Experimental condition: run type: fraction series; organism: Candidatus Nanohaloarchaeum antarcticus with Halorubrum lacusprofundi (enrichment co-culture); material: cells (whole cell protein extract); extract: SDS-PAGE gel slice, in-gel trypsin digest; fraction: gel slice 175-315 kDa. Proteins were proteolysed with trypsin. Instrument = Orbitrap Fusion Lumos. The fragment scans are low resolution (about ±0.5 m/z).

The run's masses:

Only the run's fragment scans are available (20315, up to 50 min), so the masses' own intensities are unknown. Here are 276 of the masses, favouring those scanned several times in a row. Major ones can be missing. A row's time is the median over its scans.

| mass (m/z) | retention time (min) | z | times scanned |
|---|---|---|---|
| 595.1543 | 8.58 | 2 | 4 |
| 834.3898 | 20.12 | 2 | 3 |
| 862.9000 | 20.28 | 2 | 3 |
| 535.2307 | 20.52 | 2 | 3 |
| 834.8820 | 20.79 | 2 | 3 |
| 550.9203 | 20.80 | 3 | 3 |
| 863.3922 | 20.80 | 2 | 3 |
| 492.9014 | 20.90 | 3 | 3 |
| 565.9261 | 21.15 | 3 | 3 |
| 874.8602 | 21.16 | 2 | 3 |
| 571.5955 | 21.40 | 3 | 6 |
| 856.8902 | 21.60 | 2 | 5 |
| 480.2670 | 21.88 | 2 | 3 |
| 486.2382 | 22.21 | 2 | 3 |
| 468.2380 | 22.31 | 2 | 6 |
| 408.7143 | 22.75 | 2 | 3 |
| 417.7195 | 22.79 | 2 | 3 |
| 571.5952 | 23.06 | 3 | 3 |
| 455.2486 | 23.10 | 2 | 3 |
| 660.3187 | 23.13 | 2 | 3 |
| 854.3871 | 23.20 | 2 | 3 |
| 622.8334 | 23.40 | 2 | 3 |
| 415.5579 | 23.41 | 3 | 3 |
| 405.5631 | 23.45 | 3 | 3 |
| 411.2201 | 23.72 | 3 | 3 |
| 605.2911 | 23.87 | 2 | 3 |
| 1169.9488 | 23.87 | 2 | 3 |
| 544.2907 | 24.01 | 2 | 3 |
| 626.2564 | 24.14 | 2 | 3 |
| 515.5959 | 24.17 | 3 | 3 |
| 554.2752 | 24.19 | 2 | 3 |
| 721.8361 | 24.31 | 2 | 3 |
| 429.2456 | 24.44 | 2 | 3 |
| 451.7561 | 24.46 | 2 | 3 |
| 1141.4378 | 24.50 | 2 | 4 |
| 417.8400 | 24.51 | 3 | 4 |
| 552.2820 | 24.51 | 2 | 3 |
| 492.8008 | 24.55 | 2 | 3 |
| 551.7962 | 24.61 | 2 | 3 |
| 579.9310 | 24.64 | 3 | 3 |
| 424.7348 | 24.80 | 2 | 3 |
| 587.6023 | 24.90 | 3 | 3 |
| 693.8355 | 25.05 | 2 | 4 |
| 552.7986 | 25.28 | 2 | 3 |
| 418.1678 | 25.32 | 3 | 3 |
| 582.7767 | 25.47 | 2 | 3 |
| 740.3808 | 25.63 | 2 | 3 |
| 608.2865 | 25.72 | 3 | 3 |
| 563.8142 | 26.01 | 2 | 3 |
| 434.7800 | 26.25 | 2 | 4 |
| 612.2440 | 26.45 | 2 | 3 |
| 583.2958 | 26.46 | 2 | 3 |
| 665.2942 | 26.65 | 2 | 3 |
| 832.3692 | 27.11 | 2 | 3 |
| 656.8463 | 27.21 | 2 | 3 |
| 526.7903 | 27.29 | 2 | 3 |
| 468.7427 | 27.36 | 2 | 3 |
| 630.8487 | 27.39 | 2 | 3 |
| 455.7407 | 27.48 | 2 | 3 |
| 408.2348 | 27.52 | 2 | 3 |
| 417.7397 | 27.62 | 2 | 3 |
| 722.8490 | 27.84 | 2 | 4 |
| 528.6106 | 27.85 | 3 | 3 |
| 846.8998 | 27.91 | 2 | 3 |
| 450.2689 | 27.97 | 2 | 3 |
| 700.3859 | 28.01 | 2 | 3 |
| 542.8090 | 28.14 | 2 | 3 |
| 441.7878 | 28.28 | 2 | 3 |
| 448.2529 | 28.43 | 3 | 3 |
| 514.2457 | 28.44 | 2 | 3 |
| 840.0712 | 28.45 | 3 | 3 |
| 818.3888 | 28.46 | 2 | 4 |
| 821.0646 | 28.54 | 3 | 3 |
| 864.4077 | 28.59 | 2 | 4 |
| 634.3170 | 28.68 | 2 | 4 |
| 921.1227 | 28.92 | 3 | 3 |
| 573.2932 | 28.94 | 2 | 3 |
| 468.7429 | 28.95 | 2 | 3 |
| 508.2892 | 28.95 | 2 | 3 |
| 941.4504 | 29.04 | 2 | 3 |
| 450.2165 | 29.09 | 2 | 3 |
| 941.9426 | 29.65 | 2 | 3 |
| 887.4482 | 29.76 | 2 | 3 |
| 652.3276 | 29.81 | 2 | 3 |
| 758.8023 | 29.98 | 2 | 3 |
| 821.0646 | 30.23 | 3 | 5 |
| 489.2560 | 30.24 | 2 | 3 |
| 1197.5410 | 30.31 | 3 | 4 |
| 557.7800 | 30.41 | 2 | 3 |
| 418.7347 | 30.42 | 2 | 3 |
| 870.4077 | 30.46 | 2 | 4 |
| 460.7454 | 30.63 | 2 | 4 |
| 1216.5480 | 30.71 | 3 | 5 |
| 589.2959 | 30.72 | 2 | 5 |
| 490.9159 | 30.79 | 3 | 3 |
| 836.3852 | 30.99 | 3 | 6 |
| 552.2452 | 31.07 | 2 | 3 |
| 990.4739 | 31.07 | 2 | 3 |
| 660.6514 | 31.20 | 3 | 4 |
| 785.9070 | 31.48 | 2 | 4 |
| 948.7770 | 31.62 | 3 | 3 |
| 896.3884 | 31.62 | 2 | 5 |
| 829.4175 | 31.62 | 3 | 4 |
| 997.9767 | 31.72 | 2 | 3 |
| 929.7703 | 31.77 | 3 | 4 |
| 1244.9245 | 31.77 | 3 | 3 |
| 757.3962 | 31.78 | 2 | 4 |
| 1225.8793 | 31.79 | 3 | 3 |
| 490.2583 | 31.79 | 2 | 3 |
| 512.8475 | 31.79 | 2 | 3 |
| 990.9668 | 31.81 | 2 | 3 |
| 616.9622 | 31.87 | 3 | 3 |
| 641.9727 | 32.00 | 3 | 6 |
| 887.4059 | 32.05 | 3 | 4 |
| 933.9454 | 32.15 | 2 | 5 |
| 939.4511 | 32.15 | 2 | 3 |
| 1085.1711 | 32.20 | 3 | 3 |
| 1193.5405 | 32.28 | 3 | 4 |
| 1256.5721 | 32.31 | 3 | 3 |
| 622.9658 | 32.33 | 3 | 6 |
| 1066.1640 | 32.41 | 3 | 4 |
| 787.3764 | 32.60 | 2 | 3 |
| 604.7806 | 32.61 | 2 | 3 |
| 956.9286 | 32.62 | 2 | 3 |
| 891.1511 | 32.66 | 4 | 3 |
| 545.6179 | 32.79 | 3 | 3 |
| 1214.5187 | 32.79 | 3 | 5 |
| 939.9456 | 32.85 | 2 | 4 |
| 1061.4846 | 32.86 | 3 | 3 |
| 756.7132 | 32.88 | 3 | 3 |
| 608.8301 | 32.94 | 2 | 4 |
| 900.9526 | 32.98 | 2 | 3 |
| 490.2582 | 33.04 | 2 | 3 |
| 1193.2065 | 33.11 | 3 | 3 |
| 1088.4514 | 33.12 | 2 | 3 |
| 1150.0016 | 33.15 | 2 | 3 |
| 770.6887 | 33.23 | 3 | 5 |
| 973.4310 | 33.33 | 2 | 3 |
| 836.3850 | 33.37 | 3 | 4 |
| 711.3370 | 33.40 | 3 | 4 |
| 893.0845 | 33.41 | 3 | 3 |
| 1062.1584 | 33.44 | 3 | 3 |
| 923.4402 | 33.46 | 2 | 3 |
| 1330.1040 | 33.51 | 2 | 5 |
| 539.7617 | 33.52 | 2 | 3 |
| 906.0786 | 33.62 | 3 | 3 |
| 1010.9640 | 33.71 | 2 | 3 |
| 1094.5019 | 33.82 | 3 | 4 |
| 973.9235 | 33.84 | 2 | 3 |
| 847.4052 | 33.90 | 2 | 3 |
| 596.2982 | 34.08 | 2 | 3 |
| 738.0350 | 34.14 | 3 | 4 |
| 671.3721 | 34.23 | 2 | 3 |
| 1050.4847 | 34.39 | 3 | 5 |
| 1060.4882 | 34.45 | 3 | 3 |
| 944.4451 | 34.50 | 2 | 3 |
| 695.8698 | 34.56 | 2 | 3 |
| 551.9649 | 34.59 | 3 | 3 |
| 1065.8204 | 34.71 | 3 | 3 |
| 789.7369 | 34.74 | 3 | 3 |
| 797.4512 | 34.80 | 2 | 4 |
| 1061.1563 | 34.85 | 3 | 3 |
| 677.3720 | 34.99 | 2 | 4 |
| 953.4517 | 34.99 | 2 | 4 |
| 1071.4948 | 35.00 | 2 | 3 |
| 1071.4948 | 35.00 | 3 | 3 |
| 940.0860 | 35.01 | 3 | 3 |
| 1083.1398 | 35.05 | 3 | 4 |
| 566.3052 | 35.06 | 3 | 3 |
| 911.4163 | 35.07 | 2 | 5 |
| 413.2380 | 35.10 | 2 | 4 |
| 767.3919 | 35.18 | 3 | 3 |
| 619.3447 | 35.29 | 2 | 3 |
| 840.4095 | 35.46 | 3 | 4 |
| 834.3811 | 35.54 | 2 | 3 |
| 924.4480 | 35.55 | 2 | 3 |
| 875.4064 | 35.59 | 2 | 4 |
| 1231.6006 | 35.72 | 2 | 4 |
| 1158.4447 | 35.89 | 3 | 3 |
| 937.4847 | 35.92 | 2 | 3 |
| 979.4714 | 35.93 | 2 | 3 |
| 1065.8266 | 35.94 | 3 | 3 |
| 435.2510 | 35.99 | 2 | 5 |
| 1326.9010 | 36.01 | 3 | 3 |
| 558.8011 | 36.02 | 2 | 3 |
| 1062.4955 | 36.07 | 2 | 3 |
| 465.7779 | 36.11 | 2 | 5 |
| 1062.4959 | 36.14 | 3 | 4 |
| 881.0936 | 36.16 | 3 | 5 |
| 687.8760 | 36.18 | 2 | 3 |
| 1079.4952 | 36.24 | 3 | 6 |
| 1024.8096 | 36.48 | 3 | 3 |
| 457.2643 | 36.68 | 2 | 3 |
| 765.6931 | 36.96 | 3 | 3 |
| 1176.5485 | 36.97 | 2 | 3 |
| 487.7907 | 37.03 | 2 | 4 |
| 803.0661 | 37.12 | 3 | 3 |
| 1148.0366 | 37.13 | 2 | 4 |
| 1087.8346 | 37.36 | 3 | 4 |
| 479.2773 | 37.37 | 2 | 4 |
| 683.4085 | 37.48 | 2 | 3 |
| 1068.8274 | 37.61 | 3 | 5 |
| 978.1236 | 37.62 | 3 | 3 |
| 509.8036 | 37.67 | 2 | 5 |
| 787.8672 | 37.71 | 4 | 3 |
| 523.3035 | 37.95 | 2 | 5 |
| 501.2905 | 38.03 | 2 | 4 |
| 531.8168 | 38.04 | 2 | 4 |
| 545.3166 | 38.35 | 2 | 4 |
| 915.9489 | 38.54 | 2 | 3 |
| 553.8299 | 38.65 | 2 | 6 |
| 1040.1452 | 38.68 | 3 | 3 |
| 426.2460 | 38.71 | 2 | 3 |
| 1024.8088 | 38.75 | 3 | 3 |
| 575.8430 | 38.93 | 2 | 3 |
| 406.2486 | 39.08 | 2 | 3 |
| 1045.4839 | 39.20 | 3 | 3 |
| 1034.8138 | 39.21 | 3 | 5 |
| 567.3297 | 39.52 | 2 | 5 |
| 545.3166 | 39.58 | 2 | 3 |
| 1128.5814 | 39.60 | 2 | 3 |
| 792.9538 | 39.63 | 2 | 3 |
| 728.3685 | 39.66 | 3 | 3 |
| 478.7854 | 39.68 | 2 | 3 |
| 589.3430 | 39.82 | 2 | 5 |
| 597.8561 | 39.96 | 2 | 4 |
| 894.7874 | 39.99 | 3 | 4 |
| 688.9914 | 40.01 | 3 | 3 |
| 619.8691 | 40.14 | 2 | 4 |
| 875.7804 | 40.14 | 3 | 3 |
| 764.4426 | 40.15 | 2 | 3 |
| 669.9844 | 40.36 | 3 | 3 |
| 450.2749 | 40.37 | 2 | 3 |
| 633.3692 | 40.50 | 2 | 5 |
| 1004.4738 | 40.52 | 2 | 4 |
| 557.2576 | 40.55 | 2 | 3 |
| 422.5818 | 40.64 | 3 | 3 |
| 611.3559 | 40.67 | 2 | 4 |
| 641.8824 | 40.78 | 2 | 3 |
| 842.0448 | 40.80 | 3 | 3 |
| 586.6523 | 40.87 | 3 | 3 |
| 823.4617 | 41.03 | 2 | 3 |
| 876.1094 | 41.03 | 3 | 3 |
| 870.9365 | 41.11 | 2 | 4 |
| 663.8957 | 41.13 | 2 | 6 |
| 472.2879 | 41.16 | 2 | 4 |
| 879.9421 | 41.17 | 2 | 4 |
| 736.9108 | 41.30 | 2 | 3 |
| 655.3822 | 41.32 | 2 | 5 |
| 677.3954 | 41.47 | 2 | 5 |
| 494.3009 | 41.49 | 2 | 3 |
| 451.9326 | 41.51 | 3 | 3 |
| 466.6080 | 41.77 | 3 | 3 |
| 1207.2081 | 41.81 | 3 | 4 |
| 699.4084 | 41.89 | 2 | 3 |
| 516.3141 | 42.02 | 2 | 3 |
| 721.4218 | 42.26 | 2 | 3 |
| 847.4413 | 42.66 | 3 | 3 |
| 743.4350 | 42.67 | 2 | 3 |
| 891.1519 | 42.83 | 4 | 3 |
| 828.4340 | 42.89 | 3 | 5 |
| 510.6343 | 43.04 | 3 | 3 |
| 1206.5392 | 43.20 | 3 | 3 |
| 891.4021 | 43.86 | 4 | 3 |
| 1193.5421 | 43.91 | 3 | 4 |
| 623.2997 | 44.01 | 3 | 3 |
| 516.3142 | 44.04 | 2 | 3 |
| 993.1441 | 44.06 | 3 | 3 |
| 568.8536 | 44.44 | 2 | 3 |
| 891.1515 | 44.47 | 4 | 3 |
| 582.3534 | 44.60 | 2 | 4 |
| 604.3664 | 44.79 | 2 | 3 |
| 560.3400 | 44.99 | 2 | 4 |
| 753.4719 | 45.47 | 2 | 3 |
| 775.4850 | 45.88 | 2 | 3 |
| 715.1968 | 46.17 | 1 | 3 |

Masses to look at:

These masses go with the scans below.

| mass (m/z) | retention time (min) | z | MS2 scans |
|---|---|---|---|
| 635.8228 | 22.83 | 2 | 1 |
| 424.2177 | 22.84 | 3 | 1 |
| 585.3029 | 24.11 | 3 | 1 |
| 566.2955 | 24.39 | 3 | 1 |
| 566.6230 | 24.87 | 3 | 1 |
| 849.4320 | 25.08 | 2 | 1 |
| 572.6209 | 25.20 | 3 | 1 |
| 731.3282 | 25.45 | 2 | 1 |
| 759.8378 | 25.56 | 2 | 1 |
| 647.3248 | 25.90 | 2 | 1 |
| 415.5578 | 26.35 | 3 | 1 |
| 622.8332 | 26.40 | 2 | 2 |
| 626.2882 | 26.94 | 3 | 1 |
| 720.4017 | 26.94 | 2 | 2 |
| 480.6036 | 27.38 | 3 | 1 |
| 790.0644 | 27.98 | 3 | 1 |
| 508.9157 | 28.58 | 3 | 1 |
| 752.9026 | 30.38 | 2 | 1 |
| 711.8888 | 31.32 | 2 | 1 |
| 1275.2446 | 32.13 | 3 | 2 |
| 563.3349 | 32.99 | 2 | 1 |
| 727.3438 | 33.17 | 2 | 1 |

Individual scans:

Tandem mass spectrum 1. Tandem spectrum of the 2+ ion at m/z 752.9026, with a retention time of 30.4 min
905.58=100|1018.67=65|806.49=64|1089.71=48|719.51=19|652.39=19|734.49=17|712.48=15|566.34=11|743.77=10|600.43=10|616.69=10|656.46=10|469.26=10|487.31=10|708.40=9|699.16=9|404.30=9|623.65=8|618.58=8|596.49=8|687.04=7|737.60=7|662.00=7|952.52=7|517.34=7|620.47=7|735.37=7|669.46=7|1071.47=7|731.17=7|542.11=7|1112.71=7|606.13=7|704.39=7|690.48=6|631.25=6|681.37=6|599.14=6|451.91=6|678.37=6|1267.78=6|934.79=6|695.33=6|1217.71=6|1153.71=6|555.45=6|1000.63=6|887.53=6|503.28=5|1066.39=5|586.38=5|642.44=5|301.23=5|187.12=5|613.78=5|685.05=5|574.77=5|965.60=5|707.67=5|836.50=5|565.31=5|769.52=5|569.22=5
Best match: GETQAIVSTTLGTAR
Confidence: very strong
Competing matches: none close
Annotation:
187.12	b2
404.30	y4
469.26	b5-H2O
487.31	b5
517.34	y5
600.43	b6 or y6-H2O
618.58	y6
681.37	b7-H2O
719.51	y7
743.77	precursor-H2O++
769.52	b8-NH3
806.49	y8
905.58	y9
1000.63	y10-H2O
1018.67	y10
1089.71	y11
1217.71	y12

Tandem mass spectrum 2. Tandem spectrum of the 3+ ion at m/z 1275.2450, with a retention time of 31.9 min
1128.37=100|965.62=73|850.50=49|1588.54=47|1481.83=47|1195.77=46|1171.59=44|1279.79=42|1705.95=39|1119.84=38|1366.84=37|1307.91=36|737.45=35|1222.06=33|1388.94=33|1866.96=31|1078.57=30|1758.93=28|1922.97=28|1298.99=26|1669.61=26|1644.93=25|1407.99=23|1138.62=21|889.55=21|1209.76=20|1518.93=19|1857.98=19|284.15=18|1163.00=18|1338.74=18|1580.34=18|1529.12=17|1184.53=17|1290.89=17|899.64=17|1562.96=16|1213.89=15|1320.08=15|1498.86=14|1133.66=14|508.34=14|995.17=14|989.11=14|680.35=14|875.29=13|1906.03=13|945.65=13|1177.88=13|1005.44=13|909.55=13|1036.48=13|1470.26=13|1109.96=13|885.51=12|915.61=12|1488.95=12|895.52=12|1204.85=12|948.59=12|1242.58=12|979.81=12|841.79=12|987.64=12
Best match: IEVMGTDDDDDFPWVEEDEYRELYKQM[Oxidation]VLAR via the M+1 peak
Confidence: weak
Competing matches: none close
Annotation:
915.61	y14++
979.81	y15++
1119.84	b19++
1366.84	y21++
1481.83	y23++ or b24++

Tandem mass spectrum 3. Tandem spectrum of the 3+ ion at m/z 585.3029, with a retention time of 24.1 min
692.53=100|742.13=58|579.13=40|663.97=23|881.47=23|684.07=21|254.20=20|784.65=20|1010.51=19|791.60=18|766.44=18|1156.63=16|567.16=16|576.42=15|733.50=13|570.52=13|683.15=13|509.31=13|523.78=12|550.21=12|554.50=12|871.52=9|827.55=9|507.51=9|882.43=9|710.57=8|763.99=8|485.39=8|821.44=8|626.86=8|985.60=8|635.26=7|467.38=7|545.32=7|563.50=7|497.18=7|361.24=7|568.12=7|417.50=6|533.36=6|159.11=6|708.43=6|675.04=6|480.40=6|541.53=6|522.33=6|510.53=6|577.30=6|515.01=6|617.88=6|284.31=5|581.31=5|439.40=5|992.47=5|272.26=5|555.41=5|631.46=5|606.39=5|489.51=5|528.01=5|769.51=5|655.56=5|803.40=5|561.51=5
Best match: ATVVGGIGNNSTGAH[Carbamidomethyl]SVR
Confidence: strong
Competing matches: none close
Annotation:
254.20	b3-H2O
272.26	b3
361.24	y3
467.38	b6-H2O
485.39	b6
550.21	y10++
579.13	y11++
663.97	y13++
692.53	y14++
742.13	y15++
766.44	y7-H2O
769.51	b9
784.65	y7
791.60	y16++
871.52	y8
985.60	y9
1156.63	y11

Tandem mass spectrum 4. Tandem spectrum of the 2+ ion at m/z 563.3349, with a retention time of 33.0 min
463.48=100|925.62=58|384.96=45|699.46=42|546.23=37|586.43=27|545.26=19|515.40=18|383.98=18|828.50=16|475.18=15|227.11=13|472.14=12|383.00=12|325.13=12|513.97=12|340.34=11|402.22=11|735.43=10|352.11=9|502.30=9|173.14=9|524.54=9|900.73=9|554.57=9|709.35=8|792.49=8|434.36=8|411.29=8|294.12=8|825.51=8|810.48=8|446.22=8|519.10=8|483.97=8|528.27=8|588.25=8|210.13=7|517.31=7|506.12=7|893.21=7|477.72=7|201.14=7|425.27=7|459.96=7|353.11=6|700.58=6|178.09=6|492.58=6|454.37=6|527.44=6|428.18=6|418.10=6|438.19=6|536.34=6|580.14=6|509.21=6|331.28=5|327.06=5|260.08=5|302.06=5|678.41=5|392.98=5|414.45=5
Best match: VTPELALAVGR
Confidence: very strong
Competing matches: none close
Annotation:
173.14	a2
201.14	b2
331.28	y3
402.22	y4
463.48	y9++
513.97	y10++
515.40	y5
554.57	precursor-H2O++
586.43	y6
699.46	y7
700.58	y7 iso1
810.48	y8-H2O
828.50	y8
925.62	y9

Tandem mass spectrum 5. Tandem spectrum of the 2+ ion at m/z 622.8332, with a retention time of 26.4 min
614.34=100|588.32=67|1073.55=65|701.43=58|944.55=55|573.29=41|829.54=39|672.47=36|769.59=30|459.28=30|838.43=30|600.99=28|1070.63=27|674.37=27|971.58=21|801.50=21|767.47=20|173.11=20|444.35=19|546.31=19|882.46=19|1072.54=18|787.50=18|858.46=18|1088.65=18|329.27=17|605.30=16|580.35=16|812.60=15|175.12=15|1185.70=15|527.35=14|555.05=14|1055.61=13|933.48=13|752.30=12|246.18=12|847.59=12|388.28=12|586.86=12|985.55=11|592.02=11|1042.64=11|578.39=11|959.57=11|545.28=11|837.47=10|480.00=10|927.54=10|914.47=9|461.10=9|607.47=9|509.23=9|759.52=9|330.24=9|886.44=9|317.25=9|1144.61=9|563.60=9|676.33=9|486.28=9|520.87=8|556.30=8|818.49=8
Best match: RETADVEGLVR
Confidence: very strong
Competing matches: none close
Annotation:
175.12	y1
444.35	y4
545.28	a5 or y10++
556.30	b5-NH3
573.29	b5 or y5
672.47	y6
787.50	y7
801.50	b7
858.46	b8 or y8
959.57	y9
971.58	b9
1042.64	a10
1070.63	b10
1088.65	y10

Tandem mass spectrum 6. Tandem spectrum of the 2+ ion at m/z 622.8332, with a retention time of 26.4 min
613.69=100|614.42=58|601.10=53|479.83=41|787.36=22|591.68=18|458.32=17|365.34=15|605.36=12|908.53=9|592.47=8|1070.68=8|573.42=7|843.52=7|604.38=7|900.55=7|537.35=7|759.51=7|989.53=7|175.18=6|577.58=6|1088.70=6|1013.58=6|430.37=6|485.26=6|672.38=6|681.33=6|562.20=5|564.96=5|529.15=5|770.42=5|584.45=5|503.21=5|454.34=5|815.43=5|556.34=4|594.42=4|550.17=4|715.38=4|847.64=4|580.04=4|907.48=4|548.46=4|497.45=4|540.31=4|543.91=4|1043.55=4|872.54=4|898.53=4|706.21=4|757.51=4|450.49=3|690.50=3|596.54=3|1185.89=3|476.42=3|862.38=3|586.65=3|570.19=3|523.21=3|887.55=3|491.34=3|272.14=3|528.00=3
The same precursor as scan 5 and at about the same time. Recurring here: scan 5's y1, y7 and y10.
Best match: RETADVEGLVR
Confidence: strong
Competing matches: none close
Annotation:
175.18	y1
458.32	b4
613.69	precursor-H2O++
770.42	y7-NH3
787.36	y7
1088.70	y10

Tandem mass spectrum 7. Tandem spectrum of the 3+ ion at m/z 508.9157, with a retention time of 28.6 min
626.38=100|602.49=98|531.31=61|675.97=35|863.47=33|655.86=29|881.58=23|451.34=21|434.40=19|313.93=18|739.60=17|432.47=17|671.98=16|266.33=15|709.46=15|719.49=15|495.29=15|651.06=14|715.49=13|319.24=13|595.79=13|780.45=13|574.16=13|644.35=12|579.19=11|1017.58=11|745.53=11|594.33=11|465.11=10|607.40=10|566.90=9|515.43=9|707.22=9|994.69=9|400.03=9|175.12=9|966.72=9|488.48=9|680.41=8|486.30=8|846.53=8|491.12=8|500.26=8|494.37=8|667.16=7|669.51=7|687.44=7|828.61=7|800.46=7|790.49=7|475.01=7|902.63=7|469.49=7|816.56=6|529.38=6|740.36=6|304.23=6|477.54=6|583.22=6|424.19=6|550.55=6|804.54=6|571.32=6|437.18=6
Best match: SSFGEDYLPEKPR
Confidence: very strong
Competing matches: none close
Annotation:
175.12	y1 or b2
304.23	b3-H2O
313.93	y5++
400.03	y3
500.26	y8-H2O++
529.38	y4
574.16	y9++
602.49	y10++
626.38	y5
675.97	y11++ or b12++
719.49	y12++
739.60	y6
902.63	y7
1017.58	y8

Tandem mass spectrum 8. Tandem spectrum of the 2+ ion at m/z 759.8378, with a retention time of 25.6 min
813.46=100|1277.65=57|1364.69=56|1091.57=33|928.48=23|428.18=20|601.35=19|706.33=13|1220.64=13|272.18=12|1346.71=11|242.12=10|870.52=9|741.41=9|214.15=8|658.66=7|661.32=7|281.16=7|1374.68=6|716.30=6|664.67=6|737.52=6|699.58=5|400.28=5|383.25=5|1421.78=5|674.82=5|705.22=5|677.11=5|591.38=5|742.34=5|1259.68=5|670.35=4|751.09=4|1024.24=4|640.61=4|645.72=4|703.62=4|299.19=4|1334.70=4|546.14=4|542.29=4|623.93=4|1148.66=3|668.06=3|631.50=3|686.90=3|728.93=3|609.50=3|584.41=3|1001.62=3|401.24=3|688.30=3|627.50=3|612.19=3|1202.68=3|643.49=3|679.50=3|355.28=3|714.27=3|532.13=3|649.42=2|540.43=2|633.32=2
Best match: [Carbamidomethyl]-PSGEYDPDTVEPR
Confidence: weak
Competing matches: none close
Annotation:
214.15	a2
242.12	b2
272.18	y2
281.16	b3-H2O
299.19	b3
383.25	y3-H2O
400.28	a4
401.24	y3
428.18	b4
584.41	y5-NH3
591.38	b5
601.35	y5
688.30	b6-H2O
706.33	b6
716.30	y6
813.46	y7
928.48	y8
1091.57	y9
1220.64	y10
1259.68	y11-H2O
1277.65	y11
1346.71	y12-H2O
1364.69	y12

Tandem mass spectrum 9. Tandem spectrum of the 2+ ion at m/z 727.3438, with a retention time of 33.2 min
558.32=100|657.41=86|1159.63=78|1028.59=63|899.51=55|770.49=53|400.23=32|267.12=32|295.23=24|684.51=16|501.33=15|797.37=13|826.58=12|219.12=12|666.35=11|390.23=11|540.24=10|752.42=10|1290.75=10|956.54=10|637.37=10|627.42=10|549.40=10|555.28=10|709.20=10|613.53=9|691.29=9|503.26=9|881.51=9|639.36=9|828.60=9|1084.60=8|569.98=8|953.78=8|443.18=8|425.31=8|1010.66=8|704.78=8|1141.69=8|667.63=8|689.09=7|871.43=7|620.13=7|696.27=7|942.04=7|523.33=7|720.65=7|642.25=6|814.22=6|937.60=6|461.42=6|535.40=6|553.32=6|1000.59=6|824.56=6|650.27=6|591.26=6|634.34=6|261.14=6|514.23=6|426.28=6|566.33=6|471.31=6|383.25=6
Best match: YMMEEIVGTPAGR
Confidence: very strong
Competing matches: none close
Annotation:
267.12	a2
295.23	b2
383.25	y4-NH3
400.23	y4
501.33	y5
540.24	y6-H2O
555.28	b4
558.32	y6
639.36	y7-H2O
657.41	y7
666.35	b5-H2O
752.42	y8-H2O
770.49	y8
797.37	b6
881.51	y9-H2O
899.51	y9
1010.66	y10-H2O
1028.59	y10
1141.69	y11-H2O
1159.63	y11
1290.75	y12

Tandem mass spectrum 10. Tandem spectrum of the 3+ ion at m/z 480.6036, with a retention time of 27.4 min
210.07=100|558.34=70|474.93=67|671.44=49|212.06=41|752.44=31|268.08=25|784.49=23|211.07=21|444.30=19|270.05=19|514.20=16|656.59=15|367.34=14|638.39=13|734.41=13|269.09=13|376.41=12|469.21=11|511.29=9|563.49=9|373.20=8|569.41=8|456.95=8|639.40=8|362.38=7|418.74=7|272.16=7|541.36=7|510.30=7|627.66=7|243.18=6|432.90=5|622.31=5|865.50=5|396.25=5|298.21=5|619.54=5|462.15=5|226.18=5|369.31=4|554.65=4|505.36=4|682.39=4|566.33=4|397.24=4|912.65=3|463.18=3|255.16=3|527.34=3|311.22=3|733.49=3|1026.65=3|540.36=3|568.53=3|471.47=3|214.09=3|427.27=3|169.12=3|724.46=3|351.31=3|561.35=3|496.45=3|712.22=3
Best match: QGEVNKLINATPR
Confidence: very strong
Competing matches: none close
Annotation:
169.12	b2-NH3
255.16	y2-NH3
272.16	y2
373.20	y3
376.41	b7-H2O++
396.25	b4-H2O
427.27	y4-NH3
444.30	y4
456.95	y8++
474.93	precursor-H2O+++
510.30	b5-H2O
511.29	b5-NH3
514.20	y9++
540.36	y5-H2O
541.36	y5-NH3
558.34	y5
563.49	y10++
638.39	b6-H2O
656.59	y12++
671.44	y6
784.49	y7
865.50	b8-NH3
912.65	y8
1026.65	y9

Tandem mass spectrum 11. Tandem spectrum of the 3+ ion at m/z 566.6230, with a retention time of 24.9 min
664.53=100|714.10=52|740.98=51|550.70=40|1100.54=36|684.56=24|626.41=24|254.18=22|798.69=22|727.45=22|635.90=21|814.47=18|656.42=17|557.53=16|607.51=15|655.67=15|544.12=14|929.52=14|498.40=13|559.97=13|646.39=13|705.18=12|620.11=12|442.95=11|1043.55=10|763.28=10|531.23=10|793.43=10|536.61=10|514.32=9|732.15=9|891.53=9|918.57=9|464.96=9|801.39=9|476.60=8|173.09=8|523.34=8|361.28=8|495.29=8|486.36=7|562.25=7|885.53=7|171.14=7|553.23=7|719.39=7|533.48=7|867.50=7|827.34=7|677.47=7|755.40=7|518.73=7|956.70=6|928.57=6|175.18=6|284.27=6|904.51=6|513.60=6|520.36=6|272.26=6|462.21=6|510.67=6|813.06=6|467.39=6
Against scan 3, this peptide measures about 56.04 Da lighter. The peaks in common include that scan's b3 and y3. Moved by the same mass, divided by the ion's charge: that scan's y11 to 1100.54, y11++ to 550.70, y13++ to 635.90, y14++ to 664.53, y15++ to 714.10.
Best match: ATVVGGIGN[Deamidated]NSTGAHSVR
Confidence: weak
Competing matches: ATVVGGIGNN[Deamidated]STGAHSVR (weak)
Too few site-determining ions to place the modification firmly.
Annotation for the leading candidate:
173.09	b2
175.18	y1
254.18	b3-H2O
272.26	b3
361.28	y3
442.95	b10++
464.96	y9++
467.39	b6-H2O
476.60	y15+++
486.36	b11++
498.40	y4
550.70	y11++
607.51	y12++
626.41	y6
635.90	y13++
664.53	y14++
714.10	y15++
727.45	y7
763.28	y16++
814.47	y8
867.50	b10-NH3
928.57	y9
1043.55	y10
1100.54	y11

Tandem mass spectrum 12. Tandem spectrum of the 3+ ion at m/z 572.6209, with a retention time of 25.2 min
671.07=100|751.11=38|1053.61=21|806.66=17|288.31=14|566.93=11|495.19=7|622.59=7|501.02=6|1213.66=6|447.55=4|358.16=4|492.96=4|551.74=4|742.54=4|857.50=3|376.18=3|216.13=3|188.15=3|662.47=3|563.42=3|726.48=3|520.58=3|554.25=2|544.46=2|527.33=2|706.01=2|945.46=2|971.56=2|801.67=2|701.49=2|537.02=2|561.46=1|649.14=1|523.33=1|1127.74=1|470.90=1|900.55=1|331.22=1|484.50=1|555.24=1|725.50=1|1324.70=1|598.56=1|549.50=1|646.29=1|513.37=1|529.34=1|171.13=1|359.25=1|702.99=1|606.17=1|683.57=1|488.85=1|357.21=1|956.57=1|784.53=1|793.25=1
Best match: NTC[Carbamidomethyl]PVGVATQREDLR
Confidence: very strong
Competing matches: none close
Annotation:
188.15	a2
216.13	b2
288.31	y2
358.16	b3-H2O
359.25	b3-H2O iso1
376.18	b3
501.02	y13+++
544.46	y9++
554.25	b5-H2O
566.93	precursor-H2O+++
622.59	y11++
671.07	y12++
751.11	y13++

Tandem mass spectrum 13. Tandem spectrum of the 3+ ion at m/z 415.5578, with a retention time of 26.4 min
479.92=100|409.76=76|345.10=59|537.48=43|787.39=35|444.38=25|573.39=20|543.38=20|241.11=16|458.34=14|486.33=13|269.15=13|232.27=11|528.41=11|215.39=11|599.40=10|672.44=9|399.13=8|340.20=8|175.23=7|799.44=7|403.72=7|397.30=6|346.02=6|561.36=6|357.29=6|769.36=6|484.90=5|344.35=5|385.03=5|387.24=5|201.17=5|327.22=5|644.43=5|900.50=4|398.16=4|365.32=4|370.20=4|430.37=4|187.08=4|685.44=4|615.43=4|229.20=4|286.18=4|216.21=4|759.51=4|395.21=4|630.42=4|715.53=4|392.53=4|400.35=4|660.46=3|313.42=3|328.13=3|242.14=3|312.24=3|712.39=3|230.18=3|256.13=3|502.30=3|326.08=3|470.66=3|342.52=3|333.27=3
The same neutral mass as scan 5, in a different charge state and at about the same time. The peaks in common include that scan's y1, y4 and y7.
Best match: RETADVEGLVR
Confidence: strong
Competing matches: none close
Annotation:
175.23	y1
269.15	b2-NH3
286.18	b2
387.24	b3
409.76	precursor-H2O+++
444.38	y4
458.34	b4
486.33	b9++
573.39	y5 or b5
672.44	b6 or y6
787.39	y7

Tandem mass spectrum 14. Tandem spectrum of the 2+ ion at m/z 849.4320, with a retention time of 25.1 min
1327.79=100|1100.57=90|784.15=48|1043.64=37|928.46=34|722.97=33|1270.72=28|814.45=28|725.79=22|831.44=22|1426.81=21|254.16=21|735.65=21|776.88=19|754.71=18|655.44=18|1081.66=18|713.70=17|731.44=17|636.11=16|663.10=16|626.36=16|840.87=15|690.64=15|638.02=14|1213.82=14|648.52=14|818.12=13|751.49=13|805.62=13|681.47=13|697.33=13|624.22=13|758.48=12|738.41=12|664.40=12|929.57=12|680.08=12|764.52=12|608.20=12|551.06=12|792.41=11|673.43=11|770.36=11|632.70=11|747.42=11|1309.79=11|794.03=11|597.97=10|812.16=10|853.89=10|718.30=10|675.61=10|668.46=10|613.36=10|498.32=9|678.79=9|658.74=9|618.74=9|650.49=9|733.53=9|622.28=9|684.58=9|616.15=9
Relative to scan 3, the neutral mass is about 56.04 Da lighter. Shifted by that mass, divided by the ion's charge: scan 3's y11 to 1100.57, y11++ to 551.06, y13++ to 636.11, y14++ to 664.40.
Best match: ATVVGGIGN[Deamidated]NSTGAHSVR
Confidence: strong
Competing matches: ATVVGGIGNN[Deamidated]STGAHSVR (very weak)
Too few site-determining ions to place the modification firmly.
Annotation for the leading candidate:
254.16	b3-H2O
498.32	y4
551.06	y11++
626.36	y6
636.11	y13++
655.44	b8
664.40	y14++
770.36	b9
814.45	y8
928.46	y9
929.57	y9 iso1
1043.64	y10
1100.57	y11
1270.72	y13
1327.79	y14
1426.81	y15

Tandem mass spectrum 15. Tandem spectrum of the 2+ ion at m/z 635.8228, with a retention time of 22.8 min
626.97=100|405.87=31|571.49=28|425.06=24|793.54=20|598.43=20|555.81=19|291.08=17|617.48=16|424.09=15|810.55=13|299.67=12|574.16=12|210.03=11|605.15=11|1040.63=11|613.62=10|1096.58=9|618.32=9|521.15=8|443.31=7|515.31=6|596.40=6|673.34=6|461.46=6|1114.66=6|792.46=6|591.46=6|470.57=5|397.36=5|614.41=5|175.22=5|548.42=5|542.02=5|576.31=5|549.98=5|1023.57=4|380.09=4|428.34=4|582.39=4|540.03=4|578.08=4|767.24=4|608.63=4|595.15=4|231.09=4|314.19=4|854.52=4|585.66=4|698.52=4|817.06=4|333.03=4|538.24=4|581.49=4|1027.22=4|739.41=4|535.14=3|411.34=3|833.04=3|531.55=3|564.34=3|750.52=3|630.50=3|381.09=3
Best match: ETTEPDGLPRR
Confidence: very strong
Competing matches: none close
Annotation:
175.22	y1
231.09	b2
299.67	y5++
405.87	y7++
411.34	y3-NH3
428.34	y3
443.31	b4-H2O
571.49	y10++
581.49	y5-NH3
598.43	y5
626.97	precursor-H2O++
673.34	b6
792.46	y7-H2O
793.54	y7-NH3
810.55	y7
1023.57	y9-NH3
1040.63	y9
1096.58	b10

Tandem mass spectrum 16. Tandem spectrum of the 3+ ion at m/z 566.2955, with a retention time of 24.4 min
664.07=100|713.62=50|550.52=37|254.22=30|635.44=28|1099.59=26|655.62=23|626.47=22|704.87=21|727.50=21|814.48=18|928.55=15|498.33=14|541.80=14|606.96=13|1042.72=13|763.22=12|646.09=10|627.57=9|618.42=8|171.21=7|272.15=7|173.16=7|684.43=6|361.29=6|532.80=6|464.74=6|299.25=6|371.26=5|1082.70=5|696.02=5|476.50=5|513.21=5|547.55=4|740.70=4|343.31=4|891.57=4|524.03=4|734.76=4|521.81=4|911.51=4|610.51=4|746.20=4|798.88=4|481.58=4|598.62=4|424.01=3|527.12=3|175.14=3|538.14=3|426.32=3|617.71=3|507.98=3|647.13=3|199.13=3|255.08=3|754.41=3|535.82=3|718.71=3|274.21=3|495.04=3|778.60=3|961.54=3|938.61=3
Compared with scan 3, the neutral mass is about 57.02 Da lighter. The peaks in common include that scan's b3 and y3. Shifted by that mass, divided by the ion's charge: that scan's y7 to 727.50, y8 to 814.48, y9 to 928.55, y10++ to 521.81, y11 to 1099.59.
Best match: ATVVGGIGNNSTGAHSVR
Confidence: very strong
Competing matches: none close
Annotation:
173.16	b2
175.14	y1
254.22	b3-H2O
272.15	b3
274.21	y2
361.29	y3
371.26	b4
464.74	y9++
498.33	y4
521.81	y10++
550.52	y11++
606.96	y12++
626.47	y6
627.57	y6 iso1
635.44	y13++
655.62	y14-NH3++ or b8
664.07	y14++
713.62	y15++
727.50	y7
763.22	y16++
814.48	y8
911.51	y9-NH3
928.55	y9
1042.72	y10
1099.59	y11

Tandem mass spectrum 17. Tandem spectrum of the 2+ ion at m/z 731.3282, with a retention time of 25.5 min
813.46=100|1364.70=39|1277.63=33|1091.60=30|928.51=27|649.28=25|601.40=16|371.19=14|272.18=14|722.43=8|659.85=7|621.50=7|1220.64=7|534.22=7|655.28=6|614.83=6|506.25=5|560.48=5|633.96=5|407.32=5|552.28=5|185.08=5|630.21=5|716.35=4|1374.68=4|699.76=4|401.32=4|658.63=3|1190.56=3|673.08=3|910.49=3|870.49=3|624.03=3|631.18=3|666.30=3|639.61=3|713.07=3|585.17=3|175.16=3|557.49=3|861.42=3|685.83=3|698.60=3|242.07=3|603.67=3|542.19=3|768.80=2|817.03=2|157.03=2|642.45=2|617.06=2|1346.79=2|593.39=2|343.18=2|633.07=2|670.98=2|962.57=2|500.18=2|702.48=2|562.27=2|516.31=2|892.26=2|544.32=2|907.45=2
Best match: PSGEYDPDTVEPR
Confidence: very strong
Competing matches: none close
Annotation:
175.16	y1
185.08	b2
242.07	b3
272.18	y2
343.18	a4
371.19	b4
401.32	y3
407.32	y7++
506.25	a5
516.31	b5-H2O
534.22	b5
601.40	y5
649.28	b6
716.35	y6
722.43	precursor-H2O++
813.46	y7
861.42	b8
910.49	y8-H2O
928.51	y8
1091.60	y9
1190.56	b11
1220.64	y10
1277.63	y11
1364.70	y12

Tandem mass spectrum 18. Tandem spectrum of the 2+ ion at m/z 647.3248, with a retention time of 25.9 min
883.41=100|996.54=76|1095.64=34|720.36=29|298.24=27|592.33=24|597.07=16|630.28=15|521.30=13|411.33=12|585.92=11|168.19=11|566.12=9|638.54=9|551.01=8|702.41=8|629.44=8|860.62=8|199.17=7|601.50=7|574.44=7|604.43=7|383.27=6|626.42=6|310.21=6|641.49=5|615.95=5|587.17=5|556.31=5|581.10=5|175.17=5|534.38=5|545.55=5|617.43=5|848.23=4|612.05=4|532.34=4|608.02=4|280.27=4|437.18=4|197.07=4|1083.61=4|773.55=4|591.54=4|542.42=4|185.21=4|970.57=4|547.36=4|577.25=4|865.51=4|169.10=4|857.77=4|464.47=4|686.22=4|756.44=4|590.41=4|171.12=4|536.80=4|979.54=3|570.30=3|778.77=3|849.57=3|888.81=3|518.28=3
Best match: TPVIYQAGSSDR
Confidence: very strong
Competing matches: none close
Annotation:
171.12	a2
175.17	y1
199.17	b2
280.27	b3-H2O
298.24	b3
383.27	a4
411.33	b4
521.30	y5
556.31	b5-H2O
592.33	y6
597.07	y11++
638.54	precursor-H2O++
720.36	y7
756.44	b7-NH3
773.55	b7
865.51	y8-H2O
883.41	y8
979.54	y9-NH3
996.54	y9
1095.64	y10

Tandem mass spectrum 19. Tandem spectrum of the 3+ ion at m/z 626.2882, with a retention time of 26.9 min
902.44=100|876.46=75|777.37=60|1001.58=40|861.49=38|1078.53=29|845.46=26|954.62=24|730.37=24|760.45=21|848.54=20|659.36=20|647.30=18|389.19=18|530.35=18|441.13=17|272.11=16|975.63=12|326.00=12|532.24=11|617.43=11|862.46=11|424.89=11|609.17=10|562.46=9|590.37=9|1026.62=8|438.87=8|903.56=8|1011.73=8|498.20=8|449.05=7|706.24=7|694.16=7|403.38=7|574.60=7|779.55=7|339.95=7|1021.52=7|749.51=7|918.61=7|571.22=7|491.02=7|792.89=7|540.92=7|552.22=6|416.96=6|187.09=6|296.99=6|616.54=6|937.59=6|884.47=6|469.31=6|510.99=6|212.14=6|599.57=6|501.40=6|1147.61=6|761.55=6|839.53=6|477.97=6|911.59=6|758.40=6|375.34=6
Best match: ERC[Carbamidomethyl]PYAVVGDAEEEPR
Confidence: very strong
Competing matches: none close
Annotation:
272.11	y2 or b4++
389.19	b6++
438.87	b7++
501.40	y9++
530.35	y4
659.36	y5
706.24	b5
730.37	y6
760.45	b6-NH3
761.55	b6-NH3 iso1
777.37	b6
845.46	y7
848.54	a7
876.46	b7
884.47	y8-H2O
902.44	y8
903.56	y8 iso1
975.63	b8
1001.58	y9
1147.61	b10

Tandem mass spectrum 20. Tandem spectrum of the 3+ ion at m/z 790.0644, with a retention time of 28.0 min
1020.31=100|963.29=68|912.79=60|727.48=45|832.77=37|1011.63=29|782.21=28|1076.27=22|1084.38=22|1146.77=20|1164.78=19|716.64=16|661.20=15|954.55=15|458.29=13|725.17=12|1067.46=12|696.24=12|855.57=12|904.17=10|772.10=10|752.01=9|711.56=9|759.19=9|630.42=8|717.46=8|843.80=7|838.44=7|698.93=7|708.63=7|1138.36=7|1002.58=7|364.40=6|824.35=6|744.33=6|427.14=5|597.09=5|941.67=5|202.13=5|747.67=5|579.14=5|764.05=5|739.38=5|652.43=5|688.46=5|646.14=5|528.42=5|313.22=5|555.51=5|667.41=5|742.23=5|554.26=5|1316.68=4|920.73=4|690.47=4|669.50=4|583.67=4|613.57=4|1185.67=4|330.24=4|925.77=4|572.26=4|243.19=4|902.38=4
Best match: SNQNTC[Carbamidomethyl]TNQRPIVQPGDVIAR
Confidence: very strong
Competing matches: none close
Annotation:
202.13	b2
313.22	b3-NH3
330.24	b3
364.40	y7++
427.14	b4-NH3
458.29	y4
630.42	y6
661.20	y12++
725.17	y13++
727.48	y7
782.21	y14++
832.77	y15++
838.44	y8-NH3
855.57	y8
902.38	b8-H2O
912.79	y16++
954.55	y9
963.29	y17++
1020.31	y18++
1067.46	y10
1084.38	y19++
1146.77	y11-H2O
1164.78	y11

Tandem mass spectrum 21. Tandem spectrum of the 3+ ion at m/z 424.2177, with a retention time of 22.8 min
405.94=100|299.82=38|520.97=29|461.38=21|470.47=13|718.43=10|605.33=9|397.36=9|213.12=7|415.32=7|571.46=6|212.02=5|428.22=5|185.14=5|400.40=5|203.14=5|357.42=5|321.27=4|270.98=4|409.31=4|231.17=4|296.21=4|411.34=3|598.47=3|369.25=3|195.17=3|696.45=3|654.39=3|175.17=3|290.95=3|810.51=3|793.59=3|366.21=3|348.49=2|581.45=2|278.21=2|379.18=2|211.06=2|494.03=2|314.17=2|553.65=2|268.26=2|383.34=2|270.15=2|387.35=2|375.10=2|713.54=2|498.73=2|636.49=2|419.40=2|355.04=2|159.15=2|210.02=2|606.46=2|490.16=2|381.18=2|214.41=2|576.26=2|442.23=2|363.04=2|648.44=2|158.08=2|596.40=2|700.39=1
Same neutral mass as scan 15, in a different charge state and at about the same time. Recurring here: that scan's b2, y1, y3, y5, y5++, y7, y7++ and y10++.
Best match: ETTEPDGLPRR
Confidence: very strong
Competing matches: none close
Annotation:
175.17	y1
203.14	a2
213.12	b2-H2O
231.17	b2
299.82	y5++
405.94	y7++
411.34	y3-NH3
428.22	y3
461.38	b4 or y8-H2O++
470.47	y8++
520.97	y9++
571.46	y10++
598.47	y5
810.51	y7

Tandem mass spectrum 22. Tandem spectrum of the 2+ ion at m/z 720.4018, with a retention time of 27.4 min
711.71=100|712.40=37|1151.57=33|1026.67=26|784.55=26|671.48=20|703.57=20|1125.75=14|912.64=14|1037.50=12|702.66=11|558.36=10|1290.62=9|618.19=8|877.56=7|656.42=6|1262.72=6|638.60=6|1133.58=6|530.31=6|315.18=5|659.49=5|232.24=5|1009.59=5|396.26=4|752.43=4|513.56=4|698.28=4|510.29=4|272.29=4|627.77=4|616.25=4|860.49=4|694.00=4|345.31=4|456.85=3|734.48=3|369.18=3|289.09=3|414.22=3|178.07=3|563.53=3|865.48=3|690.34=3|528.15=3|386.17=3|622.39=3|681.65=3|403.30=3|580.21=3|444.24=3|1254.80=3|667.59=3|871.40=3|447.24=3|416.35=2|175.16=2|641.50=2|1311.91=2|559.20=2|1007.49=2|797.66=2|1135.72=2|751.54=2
The same neutral mass as scan 10, at another charge and at about the same time. Shared peaks include that scan's y4, y5, y6, y7, y8, y8++, y9 and y10++.
Best match: QGEVNKLINATPR
Confidence: very strong
Competing matches: none close
Annotation:
175.16	y1
272.29	y2
315.18	b3
396.26	b4-H2O
414.22	b4
444.24	y4
456.85	y8++
510.29	b5-H2O
558.36	y5
559.20	y5 iso1
563.53	y10++
656.42	b6
671.48	y6
711.71	precursor-H2O++
751.54	b7-H2O
752.43	b7-NH3
784.55	y7
865.48	b8-NH3
912.64	y8
1009.59	y9-NH3
1026.67	y9
1125.75	y10
1254.80	y11
1311.91	y12

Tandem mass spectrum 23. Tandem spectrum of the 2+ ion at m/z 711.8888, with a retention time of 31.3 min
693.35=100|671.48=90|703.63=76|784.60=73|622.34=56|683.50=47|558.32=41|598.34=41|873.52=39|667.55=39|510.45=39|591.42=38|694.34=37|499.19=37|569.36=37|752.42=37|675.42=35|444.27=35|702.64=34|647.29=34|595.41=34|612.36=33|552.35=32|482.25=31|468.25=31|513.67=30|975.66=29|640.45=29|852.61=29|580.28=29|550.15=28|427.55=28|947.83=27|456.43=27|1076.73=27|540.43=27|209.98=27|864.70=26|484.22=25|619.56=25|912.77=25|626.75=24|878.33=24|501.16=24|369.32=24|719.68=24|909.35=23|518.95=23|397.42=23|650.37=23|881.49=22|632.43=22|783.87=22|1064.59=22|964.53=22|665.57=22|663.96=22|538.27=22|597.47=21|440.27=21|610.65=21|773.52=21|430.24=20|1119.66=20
Compared with scan 10, this peptide measures about 17.03 Da lighter. Shared peaks include scan 10's y4, y5, y6 and y7.
Best match: [Gln->pyro-Glu]-QGEVNKLINATPR
Confidence: very strong
Competing matches: none close
Annotation:
444.27	y4
558.32	y5
622.34	b6-NH3
671.48	y6
702.64	precursor-H2O++
752.42	b7
784.60	y7

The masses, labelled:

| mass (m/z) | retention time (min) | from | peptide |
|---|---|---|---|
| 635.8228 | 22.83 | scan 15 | ETTEPDGLPRR |
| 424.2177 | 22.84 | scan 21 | ETTEPDGLPRR |
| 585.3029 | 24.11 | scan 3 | ATVVGGIGNNSTGAH[Carbamidomethyl]SVR |
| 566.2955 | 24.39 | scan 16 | ATVVGGIGNNSTGAHSVR |
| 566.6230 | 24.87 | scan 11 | ATVVGGIGN[Deamidated]NSTGAHSVR (site uncertain) |
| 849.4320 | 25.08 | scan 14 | ATVVGGIGN[Deamidated]NSTGAHSVR (site uncertain) |
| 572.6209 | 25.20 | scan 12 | NTC[Carbamidomethyl]PVGVATQREDLR |
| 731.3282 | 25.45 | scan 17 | PSGEYDPDTVEPR |
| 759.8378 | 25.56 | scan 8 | [Carbamidomethyl]-PSGEYDPDTVEPR (uncertain) |
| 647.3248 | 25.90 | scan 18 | TPVIYQAGSSDR |
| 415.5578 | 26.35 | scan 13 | RETADVEGLVR |
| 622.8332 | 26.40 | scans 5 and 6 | RETADVEGLVR |
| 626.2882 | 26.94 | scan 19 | ERC[Carbamidomethyl]PYAVVGDAEEEPR |
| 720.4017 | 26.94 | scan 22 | QGEVNKLINATPR |
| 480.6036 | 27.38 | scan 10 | QGEVNKLINATPR |
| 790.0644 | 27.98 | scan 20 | SNQNTC[Carbamidomethyl]TNQRPIVQPGDVIAR |
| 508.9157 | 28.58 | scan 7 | SSFGEDYLPEKPR |
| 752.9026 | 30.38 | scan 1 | GETQAIVSTTLGTAR |
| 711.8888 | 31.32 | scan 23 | [Gln->pyro-Glu]-QGEVNKLINATPR |
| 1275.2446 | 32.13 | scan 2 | IEVMGTDDDDDFPWVEEDEYRELYKQM[Oxidation]VLAR via the M+1 peak (uncertain) |
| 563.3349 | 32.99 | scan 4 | VTPELALAVGR |
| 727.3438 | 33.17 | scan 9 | YMMEEIVGTPAGR |